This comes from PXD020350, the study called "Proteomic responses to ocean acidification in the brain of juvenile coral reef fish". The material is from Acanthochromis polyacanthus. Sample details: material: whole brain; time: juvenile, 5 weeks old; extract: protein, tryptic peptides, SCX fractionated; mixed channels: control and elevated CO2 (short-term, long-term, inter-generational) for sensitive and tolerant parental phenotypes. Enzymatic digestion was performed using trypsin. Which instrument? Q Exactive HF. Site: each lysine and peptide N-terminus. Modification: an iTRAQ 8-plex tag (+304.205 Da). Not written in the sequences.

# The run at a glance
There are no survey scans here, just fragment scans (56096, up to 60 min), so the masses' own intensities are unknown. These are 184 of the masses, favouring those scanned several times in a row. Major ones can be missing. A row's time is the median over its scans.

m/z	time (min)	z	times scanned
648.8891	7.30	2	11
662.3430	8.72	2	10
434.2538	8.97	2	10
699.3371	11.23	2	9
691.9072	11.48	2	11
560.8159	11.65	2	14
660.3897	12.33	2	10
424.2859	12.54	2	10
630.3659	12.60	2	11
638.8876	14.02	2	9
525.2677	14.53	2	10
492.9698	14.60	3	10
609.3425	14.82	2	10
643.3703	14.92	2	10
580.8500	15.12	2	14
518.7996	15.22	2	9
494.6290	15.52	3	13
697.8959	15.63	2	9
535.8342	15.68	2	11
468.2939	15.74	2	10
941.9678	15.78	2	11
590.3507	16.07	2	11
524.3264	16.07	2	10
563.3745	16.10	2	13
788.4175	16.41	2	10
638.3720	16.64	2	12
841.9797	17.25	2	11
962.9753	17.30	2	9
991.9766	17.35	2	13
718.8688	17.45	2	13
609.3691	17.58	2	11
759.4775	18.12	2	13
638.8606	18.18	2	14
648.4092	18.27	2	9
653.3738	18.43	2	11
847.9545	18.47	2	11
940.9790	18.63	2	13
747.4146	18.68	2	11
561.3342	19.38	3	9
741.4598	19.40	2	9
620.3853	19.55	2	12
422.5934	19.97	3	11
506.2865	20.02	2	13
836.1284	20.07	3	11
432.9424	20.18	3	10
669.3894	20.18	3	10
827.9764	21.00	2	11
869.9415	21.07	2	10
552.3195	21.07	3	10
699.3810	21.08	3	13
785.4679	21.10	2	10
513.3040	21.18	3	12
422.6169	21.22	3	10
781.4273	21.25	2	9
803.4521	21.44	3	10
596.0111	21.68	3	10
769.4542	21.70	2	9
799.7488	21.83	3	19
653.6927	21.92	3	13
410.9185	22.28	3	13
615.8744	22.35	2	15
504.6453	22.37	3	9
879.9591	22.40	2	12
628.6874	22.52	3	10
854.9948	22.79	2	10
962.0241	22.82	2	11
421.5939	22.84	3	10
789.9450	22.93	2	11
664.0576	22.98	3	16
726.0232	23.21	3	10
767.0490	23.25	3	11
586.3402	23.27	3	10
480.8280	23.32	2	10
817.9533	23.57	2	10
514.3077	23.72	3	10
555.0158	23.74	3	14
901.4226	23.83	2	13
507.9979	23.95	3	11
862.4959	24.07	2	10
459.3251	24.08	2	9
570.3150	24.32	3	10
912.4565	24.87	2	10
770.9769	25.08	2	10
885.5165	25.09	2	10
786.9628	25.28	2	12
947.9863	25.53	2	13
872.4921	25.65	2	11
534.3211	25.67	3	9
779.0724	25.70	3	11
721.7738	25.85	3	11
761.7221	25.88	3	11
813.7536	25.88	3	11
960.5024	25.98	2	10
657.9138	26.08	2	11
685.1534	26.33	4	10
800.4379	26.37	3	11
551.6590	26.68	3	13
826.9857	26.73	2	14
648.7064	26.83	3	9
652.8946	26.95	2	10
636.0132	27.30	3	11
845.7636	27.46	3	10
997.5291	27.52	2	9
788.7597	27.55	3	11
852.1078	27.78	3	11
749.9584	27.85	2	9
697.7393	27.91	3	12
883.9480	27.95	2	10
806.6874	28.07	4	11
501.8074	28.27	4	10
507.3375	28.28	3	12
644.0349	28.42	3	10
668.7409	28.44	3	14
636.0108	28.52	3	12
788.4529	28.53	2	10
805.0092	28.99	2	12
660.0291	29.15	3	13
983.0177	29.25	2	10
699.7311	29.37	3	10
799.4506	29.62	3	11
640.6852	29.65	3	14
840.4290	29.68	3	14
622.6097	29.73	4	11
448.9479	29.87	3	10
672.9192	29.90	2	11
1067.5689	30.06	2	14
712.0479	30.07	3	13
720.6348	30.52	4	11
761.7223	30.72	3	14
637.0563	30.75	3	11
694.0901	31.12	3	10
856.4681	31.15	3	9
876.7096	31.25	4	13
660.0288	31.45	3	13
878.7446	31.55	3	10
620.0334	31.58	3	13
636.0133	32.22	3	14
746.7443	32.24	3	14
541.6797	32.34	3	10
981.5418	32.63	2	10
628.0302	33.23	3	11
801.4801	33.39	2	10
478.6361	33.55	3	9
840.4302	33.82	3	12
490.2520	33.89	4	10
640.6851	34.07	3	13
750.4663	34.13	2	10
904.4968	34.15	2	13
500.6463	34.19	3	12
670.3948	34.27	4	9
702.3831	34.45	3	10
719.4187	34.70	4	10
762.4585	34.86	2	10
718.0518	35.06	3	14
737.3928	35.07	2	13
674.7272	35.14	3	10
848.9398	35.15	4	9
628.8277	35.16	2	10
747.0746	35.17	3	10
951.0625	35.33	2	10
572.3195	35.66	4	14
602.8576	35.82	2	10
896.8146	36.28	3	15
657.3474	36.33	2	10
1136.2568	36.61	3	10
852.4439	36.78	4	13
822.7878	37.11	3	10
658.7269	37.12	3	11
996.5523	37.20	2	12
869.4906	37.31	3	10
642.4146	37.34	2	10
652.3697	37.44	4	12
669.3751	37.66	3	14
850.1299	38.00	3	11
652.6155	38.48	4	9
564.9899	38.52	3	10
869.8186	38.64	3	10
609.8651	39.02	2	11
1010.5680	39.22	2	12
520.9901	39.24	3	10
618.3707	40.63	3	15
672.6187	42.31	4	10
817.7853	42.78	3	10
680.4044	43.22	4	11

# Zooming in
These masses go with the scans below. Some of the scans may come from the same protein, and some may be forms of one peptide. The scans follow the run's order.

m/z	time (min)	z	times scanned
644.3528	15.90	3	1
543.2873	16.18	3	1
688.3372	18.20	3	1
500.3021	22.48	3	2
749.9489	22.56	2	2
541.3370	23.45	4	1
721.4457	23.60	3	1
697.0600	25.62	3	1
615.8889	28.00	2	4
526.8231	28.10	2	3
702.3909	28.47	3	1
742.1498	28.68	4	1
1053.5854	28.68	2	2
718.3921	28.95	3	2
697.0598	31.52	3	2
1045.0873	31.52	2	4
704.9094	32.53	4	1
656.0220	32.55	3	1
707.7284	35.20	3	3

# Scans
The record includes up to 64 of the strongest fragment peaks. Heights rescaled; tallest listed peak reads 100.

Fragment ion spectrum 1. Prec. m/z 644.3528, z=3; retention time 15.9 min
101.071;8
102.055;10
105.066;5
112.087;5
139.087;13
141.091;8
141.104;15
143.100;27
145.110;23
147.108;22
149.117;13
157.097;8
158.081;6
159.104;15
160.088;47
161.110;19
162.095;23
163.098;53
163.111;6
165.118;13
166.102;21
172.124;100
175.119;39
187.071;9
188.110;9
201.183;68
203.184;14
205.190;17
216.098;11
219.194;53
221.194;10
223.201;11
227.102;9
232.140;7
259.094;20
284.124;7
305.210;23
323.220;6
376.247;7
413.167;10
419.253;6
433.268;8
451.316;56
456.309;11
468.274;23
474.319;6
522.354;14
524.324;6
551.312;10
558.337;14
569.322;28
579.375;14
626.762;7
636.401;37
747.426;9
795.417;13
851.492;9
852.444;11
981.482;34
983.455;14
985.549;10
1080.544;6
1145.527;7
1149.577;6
Potential peptides:
1) YTPEGEVSQGGAK | strong
Protein: Calcium-transporting ATPase (A0A3Q1FM98)
Ions assigned: immonium Q (101.071); immonium E (102.055); internal PEG (284.124); cleaved tag (305.210); internal PEGE (413.167); y1 (451.316); b1 (468.274); y2 (522.354); b2-H2O (551.312); b2 (569.322); y3 (579.375); y4 (636.401); y5-NH3 (747.426); b4 (795.417); y6 (851.492); b5 (852.444); b6 (981.482); b7 (1080.544); b8-H2O (1149.577)

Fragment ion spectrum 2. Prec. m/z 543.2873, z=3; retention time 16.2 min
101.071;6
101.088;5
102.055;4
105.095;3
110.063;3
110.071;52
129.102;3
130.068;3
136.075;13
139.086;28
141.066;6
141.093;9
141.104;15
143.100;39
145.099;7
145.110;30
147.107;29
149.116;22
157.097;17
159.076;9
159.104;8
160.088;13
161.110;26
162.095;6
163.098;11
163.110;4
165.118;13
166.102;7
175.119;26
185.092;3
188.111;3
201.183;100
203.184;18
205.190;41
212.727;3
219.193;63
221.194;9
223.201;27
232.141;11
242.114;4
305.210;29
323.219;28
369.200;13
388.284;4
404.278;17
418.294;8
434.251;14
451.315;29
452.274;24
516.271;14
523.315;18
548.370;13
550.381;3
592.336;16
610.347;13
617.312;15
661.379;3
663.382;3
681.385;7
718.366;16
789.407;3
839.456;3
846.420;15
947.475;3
Potential peptides:
1) FASATGATTFHGR | very strong
Protein: Small ribosomal subunit protein uS2 (RPSA, A0A3Q1EU02)
Ions assigned: immonium H (110.071); y1 (175.119); y2 (232.141); cleaved tag (305.210); y3 (369.200); b1 (452.274); y4 (516.271); b2 (523.315); b3-H2O (592.336); b3 (610.347); y5 (617.312); b4-H2O (663.382); b4 (681.385); y6 (718.366); y7 (789.407); b6 (839.456); y8 (846.420); y9 (947.475)

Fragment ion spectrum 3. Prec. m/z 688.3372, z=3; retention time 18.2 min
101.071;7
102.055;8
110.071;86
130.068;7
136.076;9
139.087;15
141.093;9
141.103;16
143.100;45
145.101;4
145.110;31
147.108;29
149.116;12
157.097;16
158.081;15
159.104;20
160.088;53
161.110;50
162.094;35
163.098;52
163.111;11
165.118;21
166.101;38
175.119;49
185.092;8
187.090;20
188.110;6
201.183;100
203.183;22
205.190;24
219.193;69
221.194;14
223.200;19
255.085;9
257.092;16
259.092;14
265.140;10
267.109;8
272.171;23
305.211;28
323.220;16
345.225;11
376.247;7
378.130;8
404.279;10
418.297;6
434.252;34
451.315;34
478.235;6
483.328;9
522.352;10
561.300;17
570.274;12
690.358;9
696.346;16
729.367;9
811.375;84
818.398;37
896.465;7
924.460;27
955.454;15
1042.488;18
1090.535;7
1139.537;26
Potential peptides:
1) EFDDLPSHEQSEAVR | very strong
Protein: Calcium-transporting ATPase (A0A3Q1FM98)
Ions assigned: immonium Q (101.071); immonium E (102.055); immonium H (110.071); y1 (175.119); cleaved tag (305.211); y3 (345.225); internal FDD (378.130); b1 (434.252); y8++ (478.235); y5 (561.300); y10++ (570.274); b3 (696.346); b4 (811.375); y7 (818.398); a5 (896.465); b5 (924.460); y8 (955.454); y9 (1042.488); b7-H2O (1090.535); y10 (1139.537)

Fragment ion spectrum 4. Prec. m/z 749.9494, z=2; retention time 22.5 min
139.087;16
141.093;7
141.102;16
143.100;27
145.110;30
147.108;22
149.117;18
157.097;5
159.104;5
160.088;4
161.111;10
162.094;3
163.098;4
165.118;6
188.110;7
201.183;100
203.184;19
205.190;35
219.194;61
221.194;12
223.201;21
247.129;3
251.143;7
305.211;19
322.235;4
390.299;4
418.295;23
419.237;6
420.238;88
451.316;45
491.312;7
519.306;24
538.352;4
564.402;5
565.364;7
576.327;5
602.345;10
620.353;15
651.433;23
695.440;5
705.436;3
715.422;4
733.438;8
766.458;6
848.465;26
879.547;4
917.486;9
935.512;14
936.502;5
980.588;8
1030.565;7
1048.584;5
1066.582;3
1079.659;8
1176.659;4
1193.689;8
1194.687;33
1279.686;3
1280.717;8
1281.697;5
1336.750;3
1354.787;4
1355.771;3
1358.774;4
Potential peptides:
1) DVTLDSIK | very strong
Protein: Acetyltransferase component of pyruvate dehydrogenase complex (A0A3Q1ESQ8)
Ions assigned: cleaved tag (305.211); b1 (420.238); y1 (451.316); a2 (491.312); b2 (519.306); y2 (564.402); b3-H2O (602.345); b3 (620.353); y3 (651.433); b4-H2O (715.422); b4 (733.438); y4 (766.458); b5 (848.465); y5 (879.547); b6-H2O (917.486); y6 (980.588); b7-H2O (1030.565); b7 (1048.584); y7 (1079.659)

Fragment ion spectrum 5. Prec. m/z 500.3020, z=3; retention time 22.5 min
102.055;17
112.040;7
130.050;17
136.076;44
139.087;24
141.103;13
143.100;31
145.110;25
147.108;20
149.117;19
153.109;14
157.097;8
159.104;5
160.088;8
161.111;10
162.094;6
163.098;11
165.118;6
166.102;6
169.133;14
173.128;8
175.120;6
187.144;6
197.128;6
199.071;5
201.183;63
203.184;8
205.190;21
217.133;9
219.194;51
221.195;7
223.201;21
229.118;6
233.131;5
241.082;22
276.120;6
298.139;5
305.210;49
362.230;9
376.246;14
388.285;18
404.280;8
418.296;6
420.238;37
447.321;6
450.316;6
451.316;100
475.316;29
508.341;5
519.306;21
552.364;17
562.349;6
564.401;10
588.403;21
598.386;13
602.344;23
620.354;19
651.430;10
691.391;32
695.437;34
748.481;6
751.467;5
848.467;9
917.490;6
The same neutral mass as scan 4, in a different charge state and at about the same time. The peaks in common include that scan's b1, b2, b3, b5, y1, y2 and y3.
Potential peptides:
1) DVTLDSIK | very strong
Protein: Acetyltransferase component of pyruvate dehydrogenase complex (A0A3Q1ESQ8)
Ions assigned: cleaved tag (305.210); b1 (420.238); y1 (451.316); b2 (519.306); y2 (564.401); b3-H2O (602.344); b3 (620.354); y3 (651.430); b5 (848.467); b6-H2O (917.490)

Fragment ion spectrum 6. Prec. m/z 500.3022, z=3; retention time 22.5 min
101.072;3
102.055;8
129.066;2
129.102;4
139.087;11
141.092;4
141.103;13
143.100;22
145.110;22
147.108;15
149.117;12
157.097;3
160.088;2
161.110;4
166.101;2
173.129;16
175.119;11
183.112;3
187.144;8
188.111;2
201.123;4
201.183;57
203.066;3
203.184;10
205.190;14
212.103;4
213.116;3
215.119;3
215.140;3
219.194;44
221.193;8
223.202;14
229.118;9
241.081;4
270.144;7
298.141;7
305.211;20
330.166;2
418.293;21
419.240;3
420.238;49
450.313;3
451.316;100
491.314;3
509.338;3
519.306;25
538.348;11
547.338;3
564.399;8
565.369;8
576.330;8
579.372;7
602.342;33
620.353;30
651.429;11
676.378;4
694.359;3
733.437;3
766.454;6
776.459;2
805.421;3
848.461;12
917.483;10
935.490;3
Same neutral mass as scan 4, at another charge and at about the same time. Shared peaks include that scan's b2, b3, b4, b5, y1, y2, y3 and y4.
Potential peptides:
1) DVTLDSIK | very strong
Protein: Acetyltransferase component of pyruvate dehydrogenase complex (A0A3Q1ESQ8)
Ions assigned: cleaved tag (305.211); internal TLD (330.166); b1 (420.238); y1 (451.316); a2 (491.314); b2 (519.306); y2 (564.399); b3-H2O (602.342); b3 (620.353); y3 (651.429); b4 (733.437); y4 (766.454); b5 (848.461); b6-H2O (917.483); b6 (935.490)

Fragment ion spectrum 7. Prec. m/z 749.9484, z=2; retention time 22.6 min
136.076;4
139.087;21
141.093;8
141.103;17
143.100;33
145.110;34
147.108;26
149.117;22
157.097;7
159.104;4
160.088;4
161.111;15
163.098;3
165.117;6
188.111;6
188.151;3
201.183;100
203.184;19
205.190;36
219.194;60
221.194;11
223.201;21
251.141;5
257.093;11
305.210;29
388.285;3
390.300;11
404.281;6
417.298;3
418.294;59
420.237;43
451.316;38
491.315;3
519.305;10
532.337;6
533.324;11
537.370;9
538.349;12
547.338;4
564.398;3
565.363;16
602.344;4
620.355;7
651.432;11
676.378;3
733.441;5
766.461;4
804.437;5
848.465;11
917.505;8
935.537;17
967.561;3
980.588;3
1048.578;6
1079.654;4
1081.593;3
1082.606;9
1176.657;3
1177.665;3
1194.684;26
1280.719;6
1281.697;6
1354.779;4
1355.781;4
The same neutral mass as scan 5, in a different charge state and at about the same time. Recurring here: that scan's b1, b2, b3, b5, y1, y2 and y3.
Potential peptides:
1) DVTLDSIK | very strong
Protein: Acetyltransferase component of pyruvate dehydrogenase complex (A0A3Q1ESQ8)
Ions assigned: cleaved tag (305.210); b1 (420.237); y1 (451.316); a2 (491.315); b2 (519.305); y2 (564.398); b3-H2O (602.344); b3 (620.355); y3 (651.432); b4 (733.441); y4 (766.461); b5 (848.465); y6 (980.588); b7 (1048.578); y7 (1079.654)

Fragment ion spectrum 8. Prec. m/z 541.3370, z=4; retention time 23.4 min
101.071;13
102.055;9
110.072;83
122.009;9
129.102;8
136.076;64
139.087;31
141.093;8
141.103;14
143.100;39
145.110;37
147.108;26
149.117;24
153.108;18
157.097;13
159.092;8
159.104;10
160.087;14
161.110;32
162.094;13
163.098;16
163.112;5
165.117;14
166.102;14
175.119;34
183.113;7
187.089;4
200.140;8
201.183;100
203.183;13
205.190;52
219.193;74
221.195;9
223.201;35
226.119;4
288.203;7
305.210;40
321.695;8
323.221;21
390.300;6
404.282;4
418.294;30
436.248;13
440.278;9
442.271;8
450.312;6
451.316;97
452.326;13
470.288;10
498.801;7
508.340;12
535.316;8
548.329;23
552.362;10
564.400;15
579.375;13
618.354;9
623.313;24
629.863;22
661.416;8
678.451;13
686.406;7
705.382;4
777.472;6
Potential peptides:
1) KSDGVYIINLK | very strong
Protein: Small ribosomal subunit protein uS2 (RPSA, A0A3Q1EU02)
Ions assigned: immonium Y (136.076); cleaved tag (305.210); y1 (451.316); b3++ (470.288); b4++ (498.801); b5++ (548.329); y2 (564.400); b6++ (629.863); y3-NH3 (661.416); b7++ (686.406)

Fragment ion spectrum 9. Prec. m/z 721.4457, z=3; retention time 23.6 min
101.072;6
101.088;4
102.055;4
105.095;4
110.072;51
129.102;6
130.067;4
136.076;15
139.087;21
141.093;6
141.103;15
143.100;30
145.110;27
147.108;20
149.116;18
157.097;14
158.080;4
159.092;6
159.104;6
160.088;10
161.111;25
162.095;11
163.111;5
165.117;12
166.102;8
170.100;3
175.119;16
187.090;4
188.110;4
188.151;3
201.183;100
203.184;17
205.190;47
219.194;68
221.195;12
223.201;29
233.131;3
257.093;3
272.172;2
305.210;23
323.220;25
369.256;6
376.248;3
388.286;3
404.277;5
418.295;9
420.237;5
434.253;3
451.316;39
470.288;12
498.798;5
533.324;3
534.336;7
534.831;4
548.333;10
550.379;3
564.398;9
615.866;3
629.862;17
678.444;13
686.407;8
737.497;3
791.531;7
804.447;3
The same neutral mass as scan 8, at another charge and at about the same time. Shared peaks include scan 8's b3++, b4++, b5++, b6++, b7++, y1 and y2.
Potential peptides:
1) KSDGVYIINLK | very strong
Protein: Small ribosomal subunit protein uS2 (RPSA, A0A3Q1EU02)
Ions assigned: immonium Y (136.076); cleaved tag (305.210); b1++ (369.256); y1 (451.316); b3++ (470.288); b4++ (498.798); y6++ (534.336); b5++ (548.333); y2 (564.398); b6++ (629.862); y3 (678.444); b7++ (686.407); y4 (791.531)

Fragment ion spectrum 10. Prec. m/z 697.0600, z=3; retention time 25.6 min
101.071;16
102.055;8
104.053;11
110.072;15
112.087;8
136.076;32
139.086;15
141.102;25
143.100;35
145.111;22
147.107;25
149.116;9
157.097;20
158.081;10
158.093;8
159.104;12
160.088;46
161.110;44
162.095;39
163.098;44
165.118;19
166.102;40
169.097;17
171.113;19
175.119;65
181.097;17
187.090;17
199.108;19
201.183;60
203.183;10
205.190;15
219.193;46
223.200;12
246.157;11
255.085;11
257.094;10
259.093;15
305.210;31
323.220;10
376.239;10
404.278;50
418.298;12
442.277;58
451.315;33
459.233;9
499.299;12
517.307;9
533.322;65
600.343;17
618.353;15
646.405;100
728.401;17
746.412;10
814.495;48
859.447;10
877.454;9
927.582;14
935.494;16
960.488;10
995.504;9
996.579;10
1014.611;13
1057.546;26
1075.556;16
Potential peptides:
1) VELPALSPTMQTGTIAR | very strong
Protein: Acetyltransferase component of pyruvate dehydrogenase complex (A0A3Q1ESQ8)
Ions assigned: immonium Q (101.071); immonium E (102.055); immonium M (104.053); immonium R-NH3 (112.087); y1-NH3 (158.093); y1 (175.119); y2 (246.157); cleaved tag (305.210); b1 (404.278); y4-H2O (442.277); y5-H2O (499.299); y5 (517.307); b2 (533.322); y6-H2O (600.343); y6 (618.353); b3 (646.405); y7-H2O (728.401); y7 (746.412); b5 (814.495); y8-H2O (859.447); y8 (877.454); b6 (927.582); y9-H2O (960.488); b7 (1014.611); y10-H2O (1057.546); y10 (1075.556)

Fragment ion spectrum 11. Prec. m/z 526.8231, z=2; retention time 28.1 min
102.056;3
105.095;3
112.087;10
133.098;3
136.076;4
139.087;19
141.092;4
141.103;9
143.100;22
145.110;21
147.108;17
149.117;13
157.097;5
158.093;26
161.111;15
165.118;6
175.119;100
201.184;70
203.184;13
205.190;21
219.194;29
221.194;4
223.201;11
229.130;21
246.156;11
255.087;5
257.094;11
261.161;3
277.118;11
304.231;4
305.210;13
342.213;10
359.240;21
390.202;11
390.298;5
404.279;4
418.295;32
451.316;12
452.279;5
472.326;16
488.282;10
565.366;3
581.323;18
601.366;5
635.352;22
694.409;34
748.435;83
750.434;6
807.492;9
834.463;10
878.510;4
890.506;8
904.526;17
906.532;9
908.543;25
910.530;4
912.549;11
Potential peptides: no reliable match

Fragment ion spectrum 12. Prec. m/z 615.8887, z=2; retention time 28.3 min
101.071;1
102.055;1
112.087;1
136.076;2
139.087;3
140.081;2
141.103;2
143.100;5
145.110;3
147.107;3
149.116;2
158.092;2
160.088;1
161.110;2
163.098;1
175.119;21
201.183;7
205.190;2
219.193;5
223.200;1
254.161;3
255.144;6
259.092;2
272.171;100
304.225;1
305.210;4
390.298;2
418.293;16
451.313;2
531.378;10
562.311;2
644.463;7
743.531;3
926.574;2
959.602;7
Potential peptides:
1) LLIVTDPR | very strong
Protein: Small ribosomal subunit protein uS2 (RPSA, A0A3Q1EU02)
Ions assigned: immonium R-NH3 (112.087); y1-NH3 (158.092); y1 (175.119); y2-H2O (254.161); y2-NH3 (255.144); y2 (272.171); cleaved tag (305.210); a1 (390.298); b1 (418.293); b2 (531.378); b3 (644.463); b4 (743.531); b6 (959.602)

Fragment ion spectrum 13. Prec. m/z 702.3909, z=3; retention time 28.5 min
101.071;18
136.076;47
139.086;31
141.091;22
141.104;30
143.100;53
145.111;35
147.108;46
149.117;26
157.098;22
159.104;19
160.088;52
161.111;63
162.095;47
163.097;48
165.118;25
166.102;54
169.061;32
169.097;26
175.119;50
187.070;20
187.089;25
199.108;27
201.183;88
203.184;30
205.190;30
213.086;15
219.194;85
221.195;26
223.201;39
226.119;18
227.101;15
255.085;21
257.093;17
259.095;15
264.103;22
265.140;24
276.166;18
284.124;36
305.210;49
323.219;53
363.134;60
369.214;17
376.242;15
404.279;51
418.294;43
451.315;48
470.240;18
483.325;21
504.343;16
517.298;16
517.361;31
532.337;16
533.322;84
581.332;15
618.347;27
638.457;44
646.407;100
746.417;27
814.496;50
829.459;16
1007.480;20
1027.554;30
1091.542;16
Relative to scan 10, the neutral mass is about 15.99 Da heavier. Recurring here: scan 10's b1, b2, b3, b5, y1, y6 and y7. Moved by the same mass: that scan's y10 to 1091.542.
Potential peptides:
1) VELPALSPTM[Oxidation]QTGTIAR | very strong
Protein: Acetyltransferase component of pyruvate dehydrogenase complex (A0A3Q1ESQ8)
Ions assigned: immonium Q (101.071); y1 (175.119); cleaved tag (305.210); b1 (404.279); b2 (533.322); y6 (618.347); b3 (646.407); y7 (746.417); b5 (814.496); y10-CH4SO (1027.554); y10 (1091.542)

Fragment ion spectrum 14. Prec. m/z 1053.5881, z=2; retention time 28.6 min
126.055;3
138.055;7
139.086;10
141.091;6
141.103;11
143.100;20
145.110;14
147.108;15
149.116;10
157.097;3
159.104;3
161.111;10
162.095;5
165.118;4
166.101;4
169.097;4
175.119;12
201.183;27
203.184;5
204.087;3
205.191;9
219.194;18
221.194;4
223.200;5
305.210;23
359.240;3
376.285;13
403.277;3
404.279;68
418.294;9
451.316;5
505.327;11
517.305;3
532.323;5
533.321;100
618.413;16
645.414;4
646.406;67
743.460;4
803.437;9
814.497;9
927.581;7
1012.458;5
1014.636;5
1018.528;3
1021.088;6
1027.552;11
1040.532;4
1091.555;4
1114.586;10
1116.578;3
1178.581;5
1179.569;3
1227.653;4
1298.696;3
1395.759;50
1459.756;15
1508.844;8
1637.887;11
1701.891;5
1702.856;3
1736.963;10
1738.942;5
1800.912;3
Potential peptides:
1) VELPALSPTM[Oxidation]QTGTIAR with an M+1 precursor | very strong
Protein: Acetyltransferase component of pyruvate dehydrogenase complex (A0A3Q1ESQ8)
Ions assigned: internal PA-CO (141.103); internal PA (169.097); y1 (175.119); cleaved tag (305.210); y3 (359.240); a1 (376.285); b1 (404.279); a2 (505.327); y5 (517.305); b2 (533.321); a3 (618.413); b3 (646.406); b4 (743.460); b5 (814.497); b6 (927.581); prec-CH4SO++ (1021.088); y10-CH4SO (1027.552); y10 (1091.555); y11-CH4SO (1114.586); y11 (1178.581); y14-CH4SO (1395.759); y14 (1459.756); y15-CH4SO (1508.844); y16-CH4SO (1637.887); y16 (1701.891)

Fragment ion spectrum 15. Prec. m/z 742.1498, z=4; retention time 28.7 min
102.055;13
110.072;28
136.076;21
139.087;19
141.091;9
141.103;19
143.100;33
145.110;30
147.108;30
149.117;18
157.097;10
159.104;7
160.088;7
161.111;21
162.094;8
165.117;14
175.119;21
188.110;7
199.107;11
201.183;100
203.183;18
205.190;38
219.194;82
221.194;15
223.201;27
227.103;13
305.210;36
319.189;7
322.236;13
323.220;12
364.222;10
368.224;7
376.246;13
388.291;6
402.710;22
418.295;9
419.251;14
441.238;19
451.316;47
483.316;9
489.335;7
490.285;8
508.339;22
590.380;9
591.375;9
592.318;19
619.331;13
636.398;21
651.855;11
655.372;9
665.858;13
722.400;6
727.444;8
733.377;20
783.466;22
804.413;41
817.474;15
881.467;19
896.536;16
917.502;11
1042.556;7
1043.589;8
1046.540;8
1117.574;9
Potential peptides:
1) NAENAIEALKEYEPEM[Oxidation]GK with an M+1 precursor | strong
Ions assigned: immonium E (102.055); immonium Y (136.076); cleaved tag (305.210); b1 (419.251); y5++ (441.238); y1 (451.316); b2 (490.285); y2 (508.339); y3-CH4SO (591.375); b3 (619.331); y3 (655.372); b4 (733.377); b5 (804.413); y5-CH4SO (817.474); y5 (881.467); b6 (917.502); b13++ (1042.556); b7 (1046.540); b8 (1117.574)

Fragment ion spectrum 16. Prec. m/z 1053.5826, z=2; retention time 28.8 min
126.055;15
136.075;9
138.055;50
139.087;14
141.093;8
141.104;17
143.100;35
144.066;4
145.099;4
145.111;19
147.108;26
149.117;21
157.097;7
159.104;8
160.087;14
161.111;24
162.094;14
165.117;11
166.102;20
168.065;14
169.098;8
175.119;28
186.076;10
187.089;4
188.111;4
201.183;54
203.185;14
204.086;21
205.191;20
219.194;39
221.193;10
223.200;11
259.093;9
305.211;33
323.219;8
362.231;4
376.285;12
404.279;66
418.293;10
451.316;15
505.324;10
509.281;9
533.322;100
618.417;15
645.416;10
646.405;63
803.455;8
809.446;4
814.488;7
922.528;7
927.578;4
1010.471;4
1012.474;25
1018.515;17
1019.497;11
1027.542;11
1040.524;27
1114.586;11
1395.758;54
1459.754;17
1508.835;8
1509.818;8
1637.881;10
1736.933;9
Potential peptides:
1) VELPALSPTM[Oxidation]QTGTIAR with an M+1 precursor | moderate
Protein: Acetyltransferase component of pyruvate dehydrogenase complex (A0A3Q1ESQ8), if the peptide is right
Ions assigned: y1 (175.119); cleaved tag (305.211); a1 (376.285); b1 (404.279); a2 (505.324); b2 (533.322); a3 (618.417); b3 (646.405); b5 (814.488); b6 (927.578); y10-CH4SO (1027.542); y11-CH4SO (1114.586); y14-CH4SO (1395.758); y14 (1459.754); y15-CH4SO (1508.835); y16-CH4SO (1637.881)

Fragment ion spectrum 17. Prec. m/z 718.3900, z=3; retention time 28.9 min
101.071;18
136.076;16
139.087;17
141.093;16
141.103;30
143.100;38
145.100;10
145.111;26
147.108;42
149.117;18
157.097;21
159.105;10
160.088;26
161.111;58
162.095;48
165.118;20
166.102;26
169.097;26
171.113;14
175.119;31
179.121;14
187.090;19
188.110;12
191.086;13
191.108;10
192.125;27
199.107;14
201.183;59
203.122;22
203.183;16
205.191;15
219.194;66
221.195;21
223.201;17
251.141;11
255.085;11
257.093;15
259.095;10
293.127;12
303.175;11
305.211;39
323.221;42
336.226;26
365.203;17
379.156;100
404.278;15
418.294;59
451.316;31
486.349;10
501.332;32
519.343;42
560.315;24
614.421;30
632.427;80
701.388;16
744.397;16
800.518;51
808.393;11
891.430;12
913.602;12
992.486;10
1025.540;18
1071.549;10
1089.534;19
Potential peptides:
1) ITLPALSPTM[Oxidation]TM[Oxidation]GTVQR | very strong
Protein: Acetyltransferase component of pyruvate dehydrogenase complex (A0A3Q1ESQ8)
Ions assigned: immonium Q (101.071); y1 (175.119); y2 (303.175); cleaved tag (305.211); b1 (418.294); b2-H2O (501.332); b2 (519.343); y5 (560.315); b3-H2O (614.421); b3 (632.427); y7-CH4SO (744.397); b5 (800.518); y7 (808.393); y8-CH4SO (891.430); b6 (913.602); y9-CH4SO (992.486); y10-CH4SO (1089.534)

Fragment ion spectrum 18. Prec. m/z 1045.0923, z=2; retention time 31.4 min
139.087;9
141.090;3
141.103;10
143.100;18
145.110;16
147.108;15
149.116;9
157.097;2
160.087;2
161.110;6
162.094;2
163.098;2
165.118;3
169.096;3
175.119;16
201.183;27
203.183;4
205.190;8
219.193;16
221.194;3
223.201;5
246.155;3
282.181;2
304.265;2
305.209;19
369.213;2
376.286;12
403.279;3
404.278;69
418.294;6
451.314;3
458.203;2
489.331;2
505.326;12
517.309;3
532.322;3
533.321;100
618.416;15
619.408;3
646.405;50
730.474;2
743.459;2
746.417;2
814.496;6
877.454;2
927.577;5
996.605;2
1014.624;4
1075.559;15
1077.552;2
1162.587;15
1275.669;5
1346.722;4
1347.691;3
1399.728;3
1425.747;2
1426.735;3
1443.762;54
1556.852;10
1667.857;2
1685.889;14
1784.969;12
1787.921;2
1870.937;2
The same neutral mass as scan 10, in a different charge state, but 6 min later. Shared peaks include scan 10's b6, b7, y1, y2, y5, y7, y8 and y10.
Potential peptides:
1) VELPALSPTMQTGTIAR | strong
Protein: Acetyltransferase component of pyruvate dehydrogenase complex (A0A3Q1ESQ8)
Ions assigned: internal PA-CO (141.103); internal PA (169.096); y1 (175.119); y2 (246.155); internal LPA (282.181); internal PALS (369.213); a1 (376.286); b1 (404.278); a2 (505.326); y5 (517.309); b2 (533.321); a3 (618.416); b3 (646.405); b4 (743.459); y7 (746.417); b5 (814.496); y8 (877.454); b6 (927.577); b7-H2O (996.605); b7 (1014.624); y10 (1075.559); y11 (1162.587); y12 (1275.669); y13 (1346.722); y14-H2O (1425.747); y14-NH3 (1426.735); y14 (1443.762); y15 (1556.852); y16-H2O (1667.857); y16 (1685.889)

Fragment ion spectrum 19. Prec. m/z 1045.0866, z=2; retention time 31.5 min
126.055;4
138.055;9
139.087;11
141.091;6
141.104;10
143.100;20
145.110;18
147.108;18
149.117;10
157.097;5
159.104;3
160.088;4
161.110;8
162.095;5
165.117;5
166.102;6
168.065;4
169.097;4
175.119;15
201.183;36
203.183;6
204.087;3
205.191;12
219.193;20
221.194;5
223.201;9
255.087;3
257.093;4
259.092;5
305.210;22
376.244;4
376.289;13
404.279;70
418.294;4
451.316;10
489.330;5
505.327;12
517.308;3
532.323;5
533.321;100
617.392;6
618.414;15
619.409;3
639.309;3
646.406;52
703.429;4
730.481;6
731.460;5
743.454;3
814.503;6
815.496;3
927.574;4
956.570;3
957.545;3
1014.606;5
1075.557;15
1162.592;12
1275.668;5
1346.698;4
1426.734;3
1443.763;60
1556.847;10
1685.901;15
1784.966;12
Same neutral mass as scan 10, at another charge, but 6 min later. Shared peaks include that scan's b2, b3, b5, b6, b7, y1, y5 and y10.
Potential peptides:
1) VELPALSPTMQTGTIAR | very strong
Protein: Acetyltransferase component of pyruvate dehydrogenase complex (A0A3Q1ESQ8)
Ions assigned: internal PA (169.097); y1 (175.119); cleaved tag (305.210); a1 (376.289); b1 (404.279); a2 (505.327); y5 (517.308); b2 (533.321); a3 (618.414); b3 (646.406); b4 (743.454); b5 (814.503); b6 (927.574); b7 (1014.606); y10 (1075.557); y11 (1162.592); y12 (1275.668); y13 (1346.698); y14-NH3 (1426.734); y14 (1443.763); y15 (1556.847); y16 (1685.901)

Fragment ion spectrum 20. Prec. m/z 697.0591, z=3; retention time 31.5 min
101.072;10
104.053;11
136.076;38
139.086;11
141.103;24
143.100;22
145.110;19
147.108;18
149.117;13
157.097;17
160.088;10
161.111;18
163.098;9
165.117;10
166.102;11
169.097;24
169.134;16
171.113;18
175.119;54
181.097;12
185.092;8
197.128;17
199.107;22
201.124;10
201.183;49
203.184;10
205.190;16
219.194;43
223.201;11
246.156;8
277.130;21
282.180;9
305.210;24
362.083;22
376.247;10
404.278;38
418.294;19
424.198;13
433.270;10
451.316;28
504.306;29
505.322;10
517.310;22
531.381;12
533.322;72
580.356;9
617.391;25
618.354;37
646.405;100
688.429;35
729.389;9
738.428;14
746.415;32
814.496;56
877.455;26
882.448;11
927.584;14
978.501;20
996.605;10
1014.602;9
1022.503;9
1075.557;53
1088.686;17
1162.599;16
The same precursor as scan 10, but 6 min later. The peaks in common include that scan's b7, y1, y2, y5, y6, y7, y8 and y10.
Potential peptides:
1) VELPALSPTMQTGTIAR | very strong
Protein: Acetyltransferase component of pyruvate dehydrogenase complex (A0A3Q1ESQ8)
Ions assigned: immonium Q (101.072); immonium M (104.053); internal PA-CO (141.103); internal SP-CO (157.097); internal PA (169.097); internal PT-CO (171.113); y1 (175.119); internal PT-H2O (181.097); internal SP (185.092); internal PT (199.107); internal LS (201.124); y2 (246.156); internal LPA (282.180); cleaved tag (305.210); b1 (404.278); a2 (505.322); y5 (517.310); b2 (533.322); y6 (618.354); b3 (646.405); y7-NH3 (729.389); y7 (746.415); b5 (814.496); y8 (877.455); b6 (927.584); y9 (978.501); b7-H2O (996.605); b7 (1014.602); y10 (1075.557); y11 (1162.599)

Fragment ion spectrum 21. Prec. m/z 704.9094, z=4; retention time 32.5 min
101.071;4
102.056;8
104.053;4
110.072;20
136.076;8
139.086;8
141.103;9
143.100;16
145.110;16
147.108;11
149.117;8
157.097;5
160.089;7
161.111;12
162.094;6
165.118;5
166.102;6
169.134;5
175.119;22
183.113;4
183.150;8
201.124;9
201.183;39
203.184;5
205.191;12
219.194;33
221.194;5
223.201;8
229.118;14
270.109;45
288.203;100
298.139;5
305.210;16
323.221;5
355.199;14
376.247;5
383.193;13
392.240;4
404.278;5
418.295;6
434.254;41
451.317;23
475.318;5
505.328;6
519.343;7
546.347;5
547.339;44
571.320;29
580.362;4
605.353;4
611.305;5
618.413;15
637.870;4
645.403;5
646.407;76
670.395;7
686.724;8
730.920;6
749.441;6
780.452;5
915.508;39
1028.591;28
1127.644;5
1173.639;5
Potential peptides:
1) EIVPGDIVEVSVGDKVPADIR with an M+1 precursor | very strong
Protein: Calcium-transporting ATPase (A0A3Q1FM98)
Ions assigned: immonium E (102.056); internal VG (157.097); y1 (175.119); internal DI-CO (201.124); internal DI (229.118); internal PGD (270.109); y2 (288.203); cleaved tag (305.210); internal PGDI (383.193); b1 (434.254); a2 (519.343); b2 (547.339); y5 (571.320); internal GDK (605.353); internal PGDIVE (611.305); a3 (618.413); y9++ (637.870); b3 (646.407); y6 (670.395); y11++ (730.920); y12++ (780.452); b6 (915.508); b7 (1028.591)

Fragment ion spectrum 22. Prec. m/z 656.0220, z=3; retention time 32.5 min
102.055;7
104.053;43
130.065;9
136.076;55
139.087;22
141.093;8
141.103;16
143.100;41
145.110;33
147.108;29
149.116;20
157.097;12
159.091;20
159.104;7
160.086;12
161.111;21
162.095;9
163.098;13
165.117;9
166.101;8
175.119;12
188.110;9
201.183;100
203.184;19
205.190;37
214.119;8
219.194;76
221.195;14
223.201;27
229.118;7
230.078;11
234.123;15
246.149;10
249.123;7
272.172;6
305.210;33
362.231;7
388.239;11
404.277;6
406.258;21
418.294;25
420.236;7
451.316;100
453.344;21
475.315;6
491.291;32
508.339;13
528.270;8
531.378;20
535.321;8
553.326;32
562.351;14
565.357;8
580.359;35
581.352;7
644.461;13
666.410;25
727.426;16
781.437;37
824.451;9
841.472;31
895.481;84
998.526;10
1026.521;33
Potential peptides:
1) TFIDNMVNFEK | very strong
Protein: Rap guanine nucleotide exchange factor 4 (A0A3Q1F876)
Ions assigned: immonium E (102.055); immonium M (104.053); cleaved tag (305.210); b1 (406.258); y1 (451.316); b2-H2O (535.321); b2 (553.326); y2-H2O (562.351); y2 (580.359); b3 (666.410); y3 (727.426); b4 (781.437); y4 (841.472); b5 (895.481); a6 (998.526); b6 (1026.521)

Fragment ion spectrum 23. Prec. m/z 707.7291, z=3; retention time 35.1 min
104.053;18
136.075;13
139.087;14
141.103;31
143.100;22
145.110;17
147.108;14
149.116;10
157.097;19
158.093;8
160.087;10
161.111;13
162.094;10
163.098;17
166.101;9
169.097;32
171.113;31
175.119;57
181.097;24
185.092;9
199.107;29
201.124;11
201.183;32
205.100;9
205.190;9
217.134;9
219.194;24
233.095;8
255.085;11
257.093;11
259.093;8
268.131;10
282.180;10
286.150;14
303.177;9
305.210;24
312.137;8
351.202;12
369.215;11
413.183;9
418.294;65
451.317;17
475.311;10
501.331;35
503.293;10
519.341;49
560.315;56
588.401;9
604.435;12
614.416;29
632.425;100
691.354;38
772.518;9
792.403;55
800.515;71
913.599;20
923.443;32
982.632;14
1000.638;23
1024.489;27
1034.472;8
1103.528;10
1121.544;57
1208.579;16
Compared with scan 17, this peptide measures about 31.98 Da lighter. Recurring here: scan 17's b1, b2, b3, b5, b6, y1, y2 and y5.
Potential peptides:
1) ITLPALSPTMTMGTVQR | very strong
Protein: Acetyltransferase component of pyruvate dehydrogenase complex (A0A3Q1ESQ8)
Ions assigned: immonium M (104.053); internal PA-CO (141.103); internal SP-CO (157.097); y1-NH3 (158.093); internal PA (169.097); internal PT-CO (171.113); y1 (175.119); internal PT-H2O (181.097); internal SP (185.092); internal PT (199.107); internal LS (201.124); internal TM-CO (205.100); internal TM (233.095); internal LPA (282.180); y2-NH3 (286.150); y2 (303.177); cleaved tag (305.210); internal PALS (369.215); b1 (418.294); b2-H2O (501.331); y4 (503.293); b2 (519.341); y5 (560.315); a3 (604.435); b3-H2O (614.416); b3 (632.425); y6 (691.354); a5 (772.518); y7 (792.403); b5 (800.515); b6 (913.599); y8 (923.443); b7 (1000.638); y9 (1024.489); y10-H2O (1103.528); y10 (1121.544); y11 (1208.579)

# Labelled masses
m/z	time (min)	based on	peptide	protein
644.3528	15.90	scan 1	YTPEGEVSQGGAK	Calcium-transporting ATPase (A0A3Q1FM98)
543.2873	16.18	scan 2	FASATGATTFHGR	RPSA
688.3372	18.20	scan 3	EFDDLPSHEQSEAVR	Calcium-transporting ATPase (A0A3Q1FM98)
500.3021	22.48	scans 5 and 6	DVTLDSIK	Acetyltransferase component of pyruvate dehydrogenase complex (A0A3Q1ESQ8)
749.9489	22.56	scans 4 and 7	DVTLDSIK	Acetyltransferase component of pyruvate dehydrogenase complex (A0A3Q1ESQ8)
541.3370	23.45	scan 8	KSDGVYIINLK	RPSA
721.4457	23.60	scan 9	KSDGVYIINLK	RPSA
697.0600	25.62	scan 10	VELPALSPTMQTGTIAR	Acetyltransferase component of pyruvate dehydrogenase complex (A0A3Q1ESQ8)
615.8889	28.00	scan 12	LLIVTDPR	RPSA
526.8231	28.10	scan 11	not assigned	-
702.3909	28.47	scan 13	VELPALSPTM[Oxidation]QTGTIAR	Acetyltransferase component of pyruvate dehydrogenase complex (A0A3Q1ESQ8)
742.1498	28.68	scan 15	NAENAIEALKEYEPEM[Oxidation]GK with an M+1 precursor	-
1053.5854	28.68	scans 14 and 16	VELPALSPTM[Oxidation]QTGTIAR with an M+1 precursor	Acetyltransferase component of pyruvate dehydrogenase complex (A0A3Q1ESQ8)
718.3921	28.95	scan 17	ITLPALSPTM[Oxidation]TM[Oxidation]GTVQR	Acetyltransferase component of pyruvate dehydrogenase complex (A0A3Q1ESQ8)
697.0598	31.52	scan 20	VELPALSPTMQTGTIAR	Acetyltransferase component of pyruvate dehydrogenase complex (A0A3Q1ESQ8)
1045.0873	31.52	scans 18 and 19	VELPALSPTMQTGTIAR	Acetyltransferase component of pyruvate dehydrogenase complex (A0A3Q1ESQ8)
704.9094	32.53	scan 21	EIVPGDIVEVSVGDKVPADIR with an M+1 precursor	Calcium-transporting ATPase (A0A3Q1FM98)
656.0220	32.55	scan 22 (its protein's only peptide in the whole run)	TFIDNMVNFEK	Rap guanine nucleotide exchange factor 4 (A0A3Q1F876) (rests on one peptide)
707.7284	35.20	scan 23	ITLPALSPTMTMGTVQR	Acetyltransferase component of pyruvate dehydrogenase complex (A0A3Q1ESQ8)

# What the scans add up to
- Scans 1, 3 and 21: 3 peptides of Calcium-transporting ATPase (A0A3Q1FM98). These scans cover residues 144-164, 389-401 and 654-668 of its 995 residues.
- Scans 2, 8, 9 and 12: 3 peptides of Small ribosomal subunit protein uS2 (RPSA, A0A3Q1EU02). These scans cover residues 42-52, 90-102 and 121-128 of its 301 residues.
- Scans 4, 5, 6, 7, 10, 13, 14, 17, 18, 19, 20 and 23: 3 peptides of Acetyltransferase component of pyruvate dehydrogenase complex (A0A3Q1ESQ8). These scans cover residues 86-102, 170-177 and 216-232 of its 646 residues. Scan 16 may belong here too.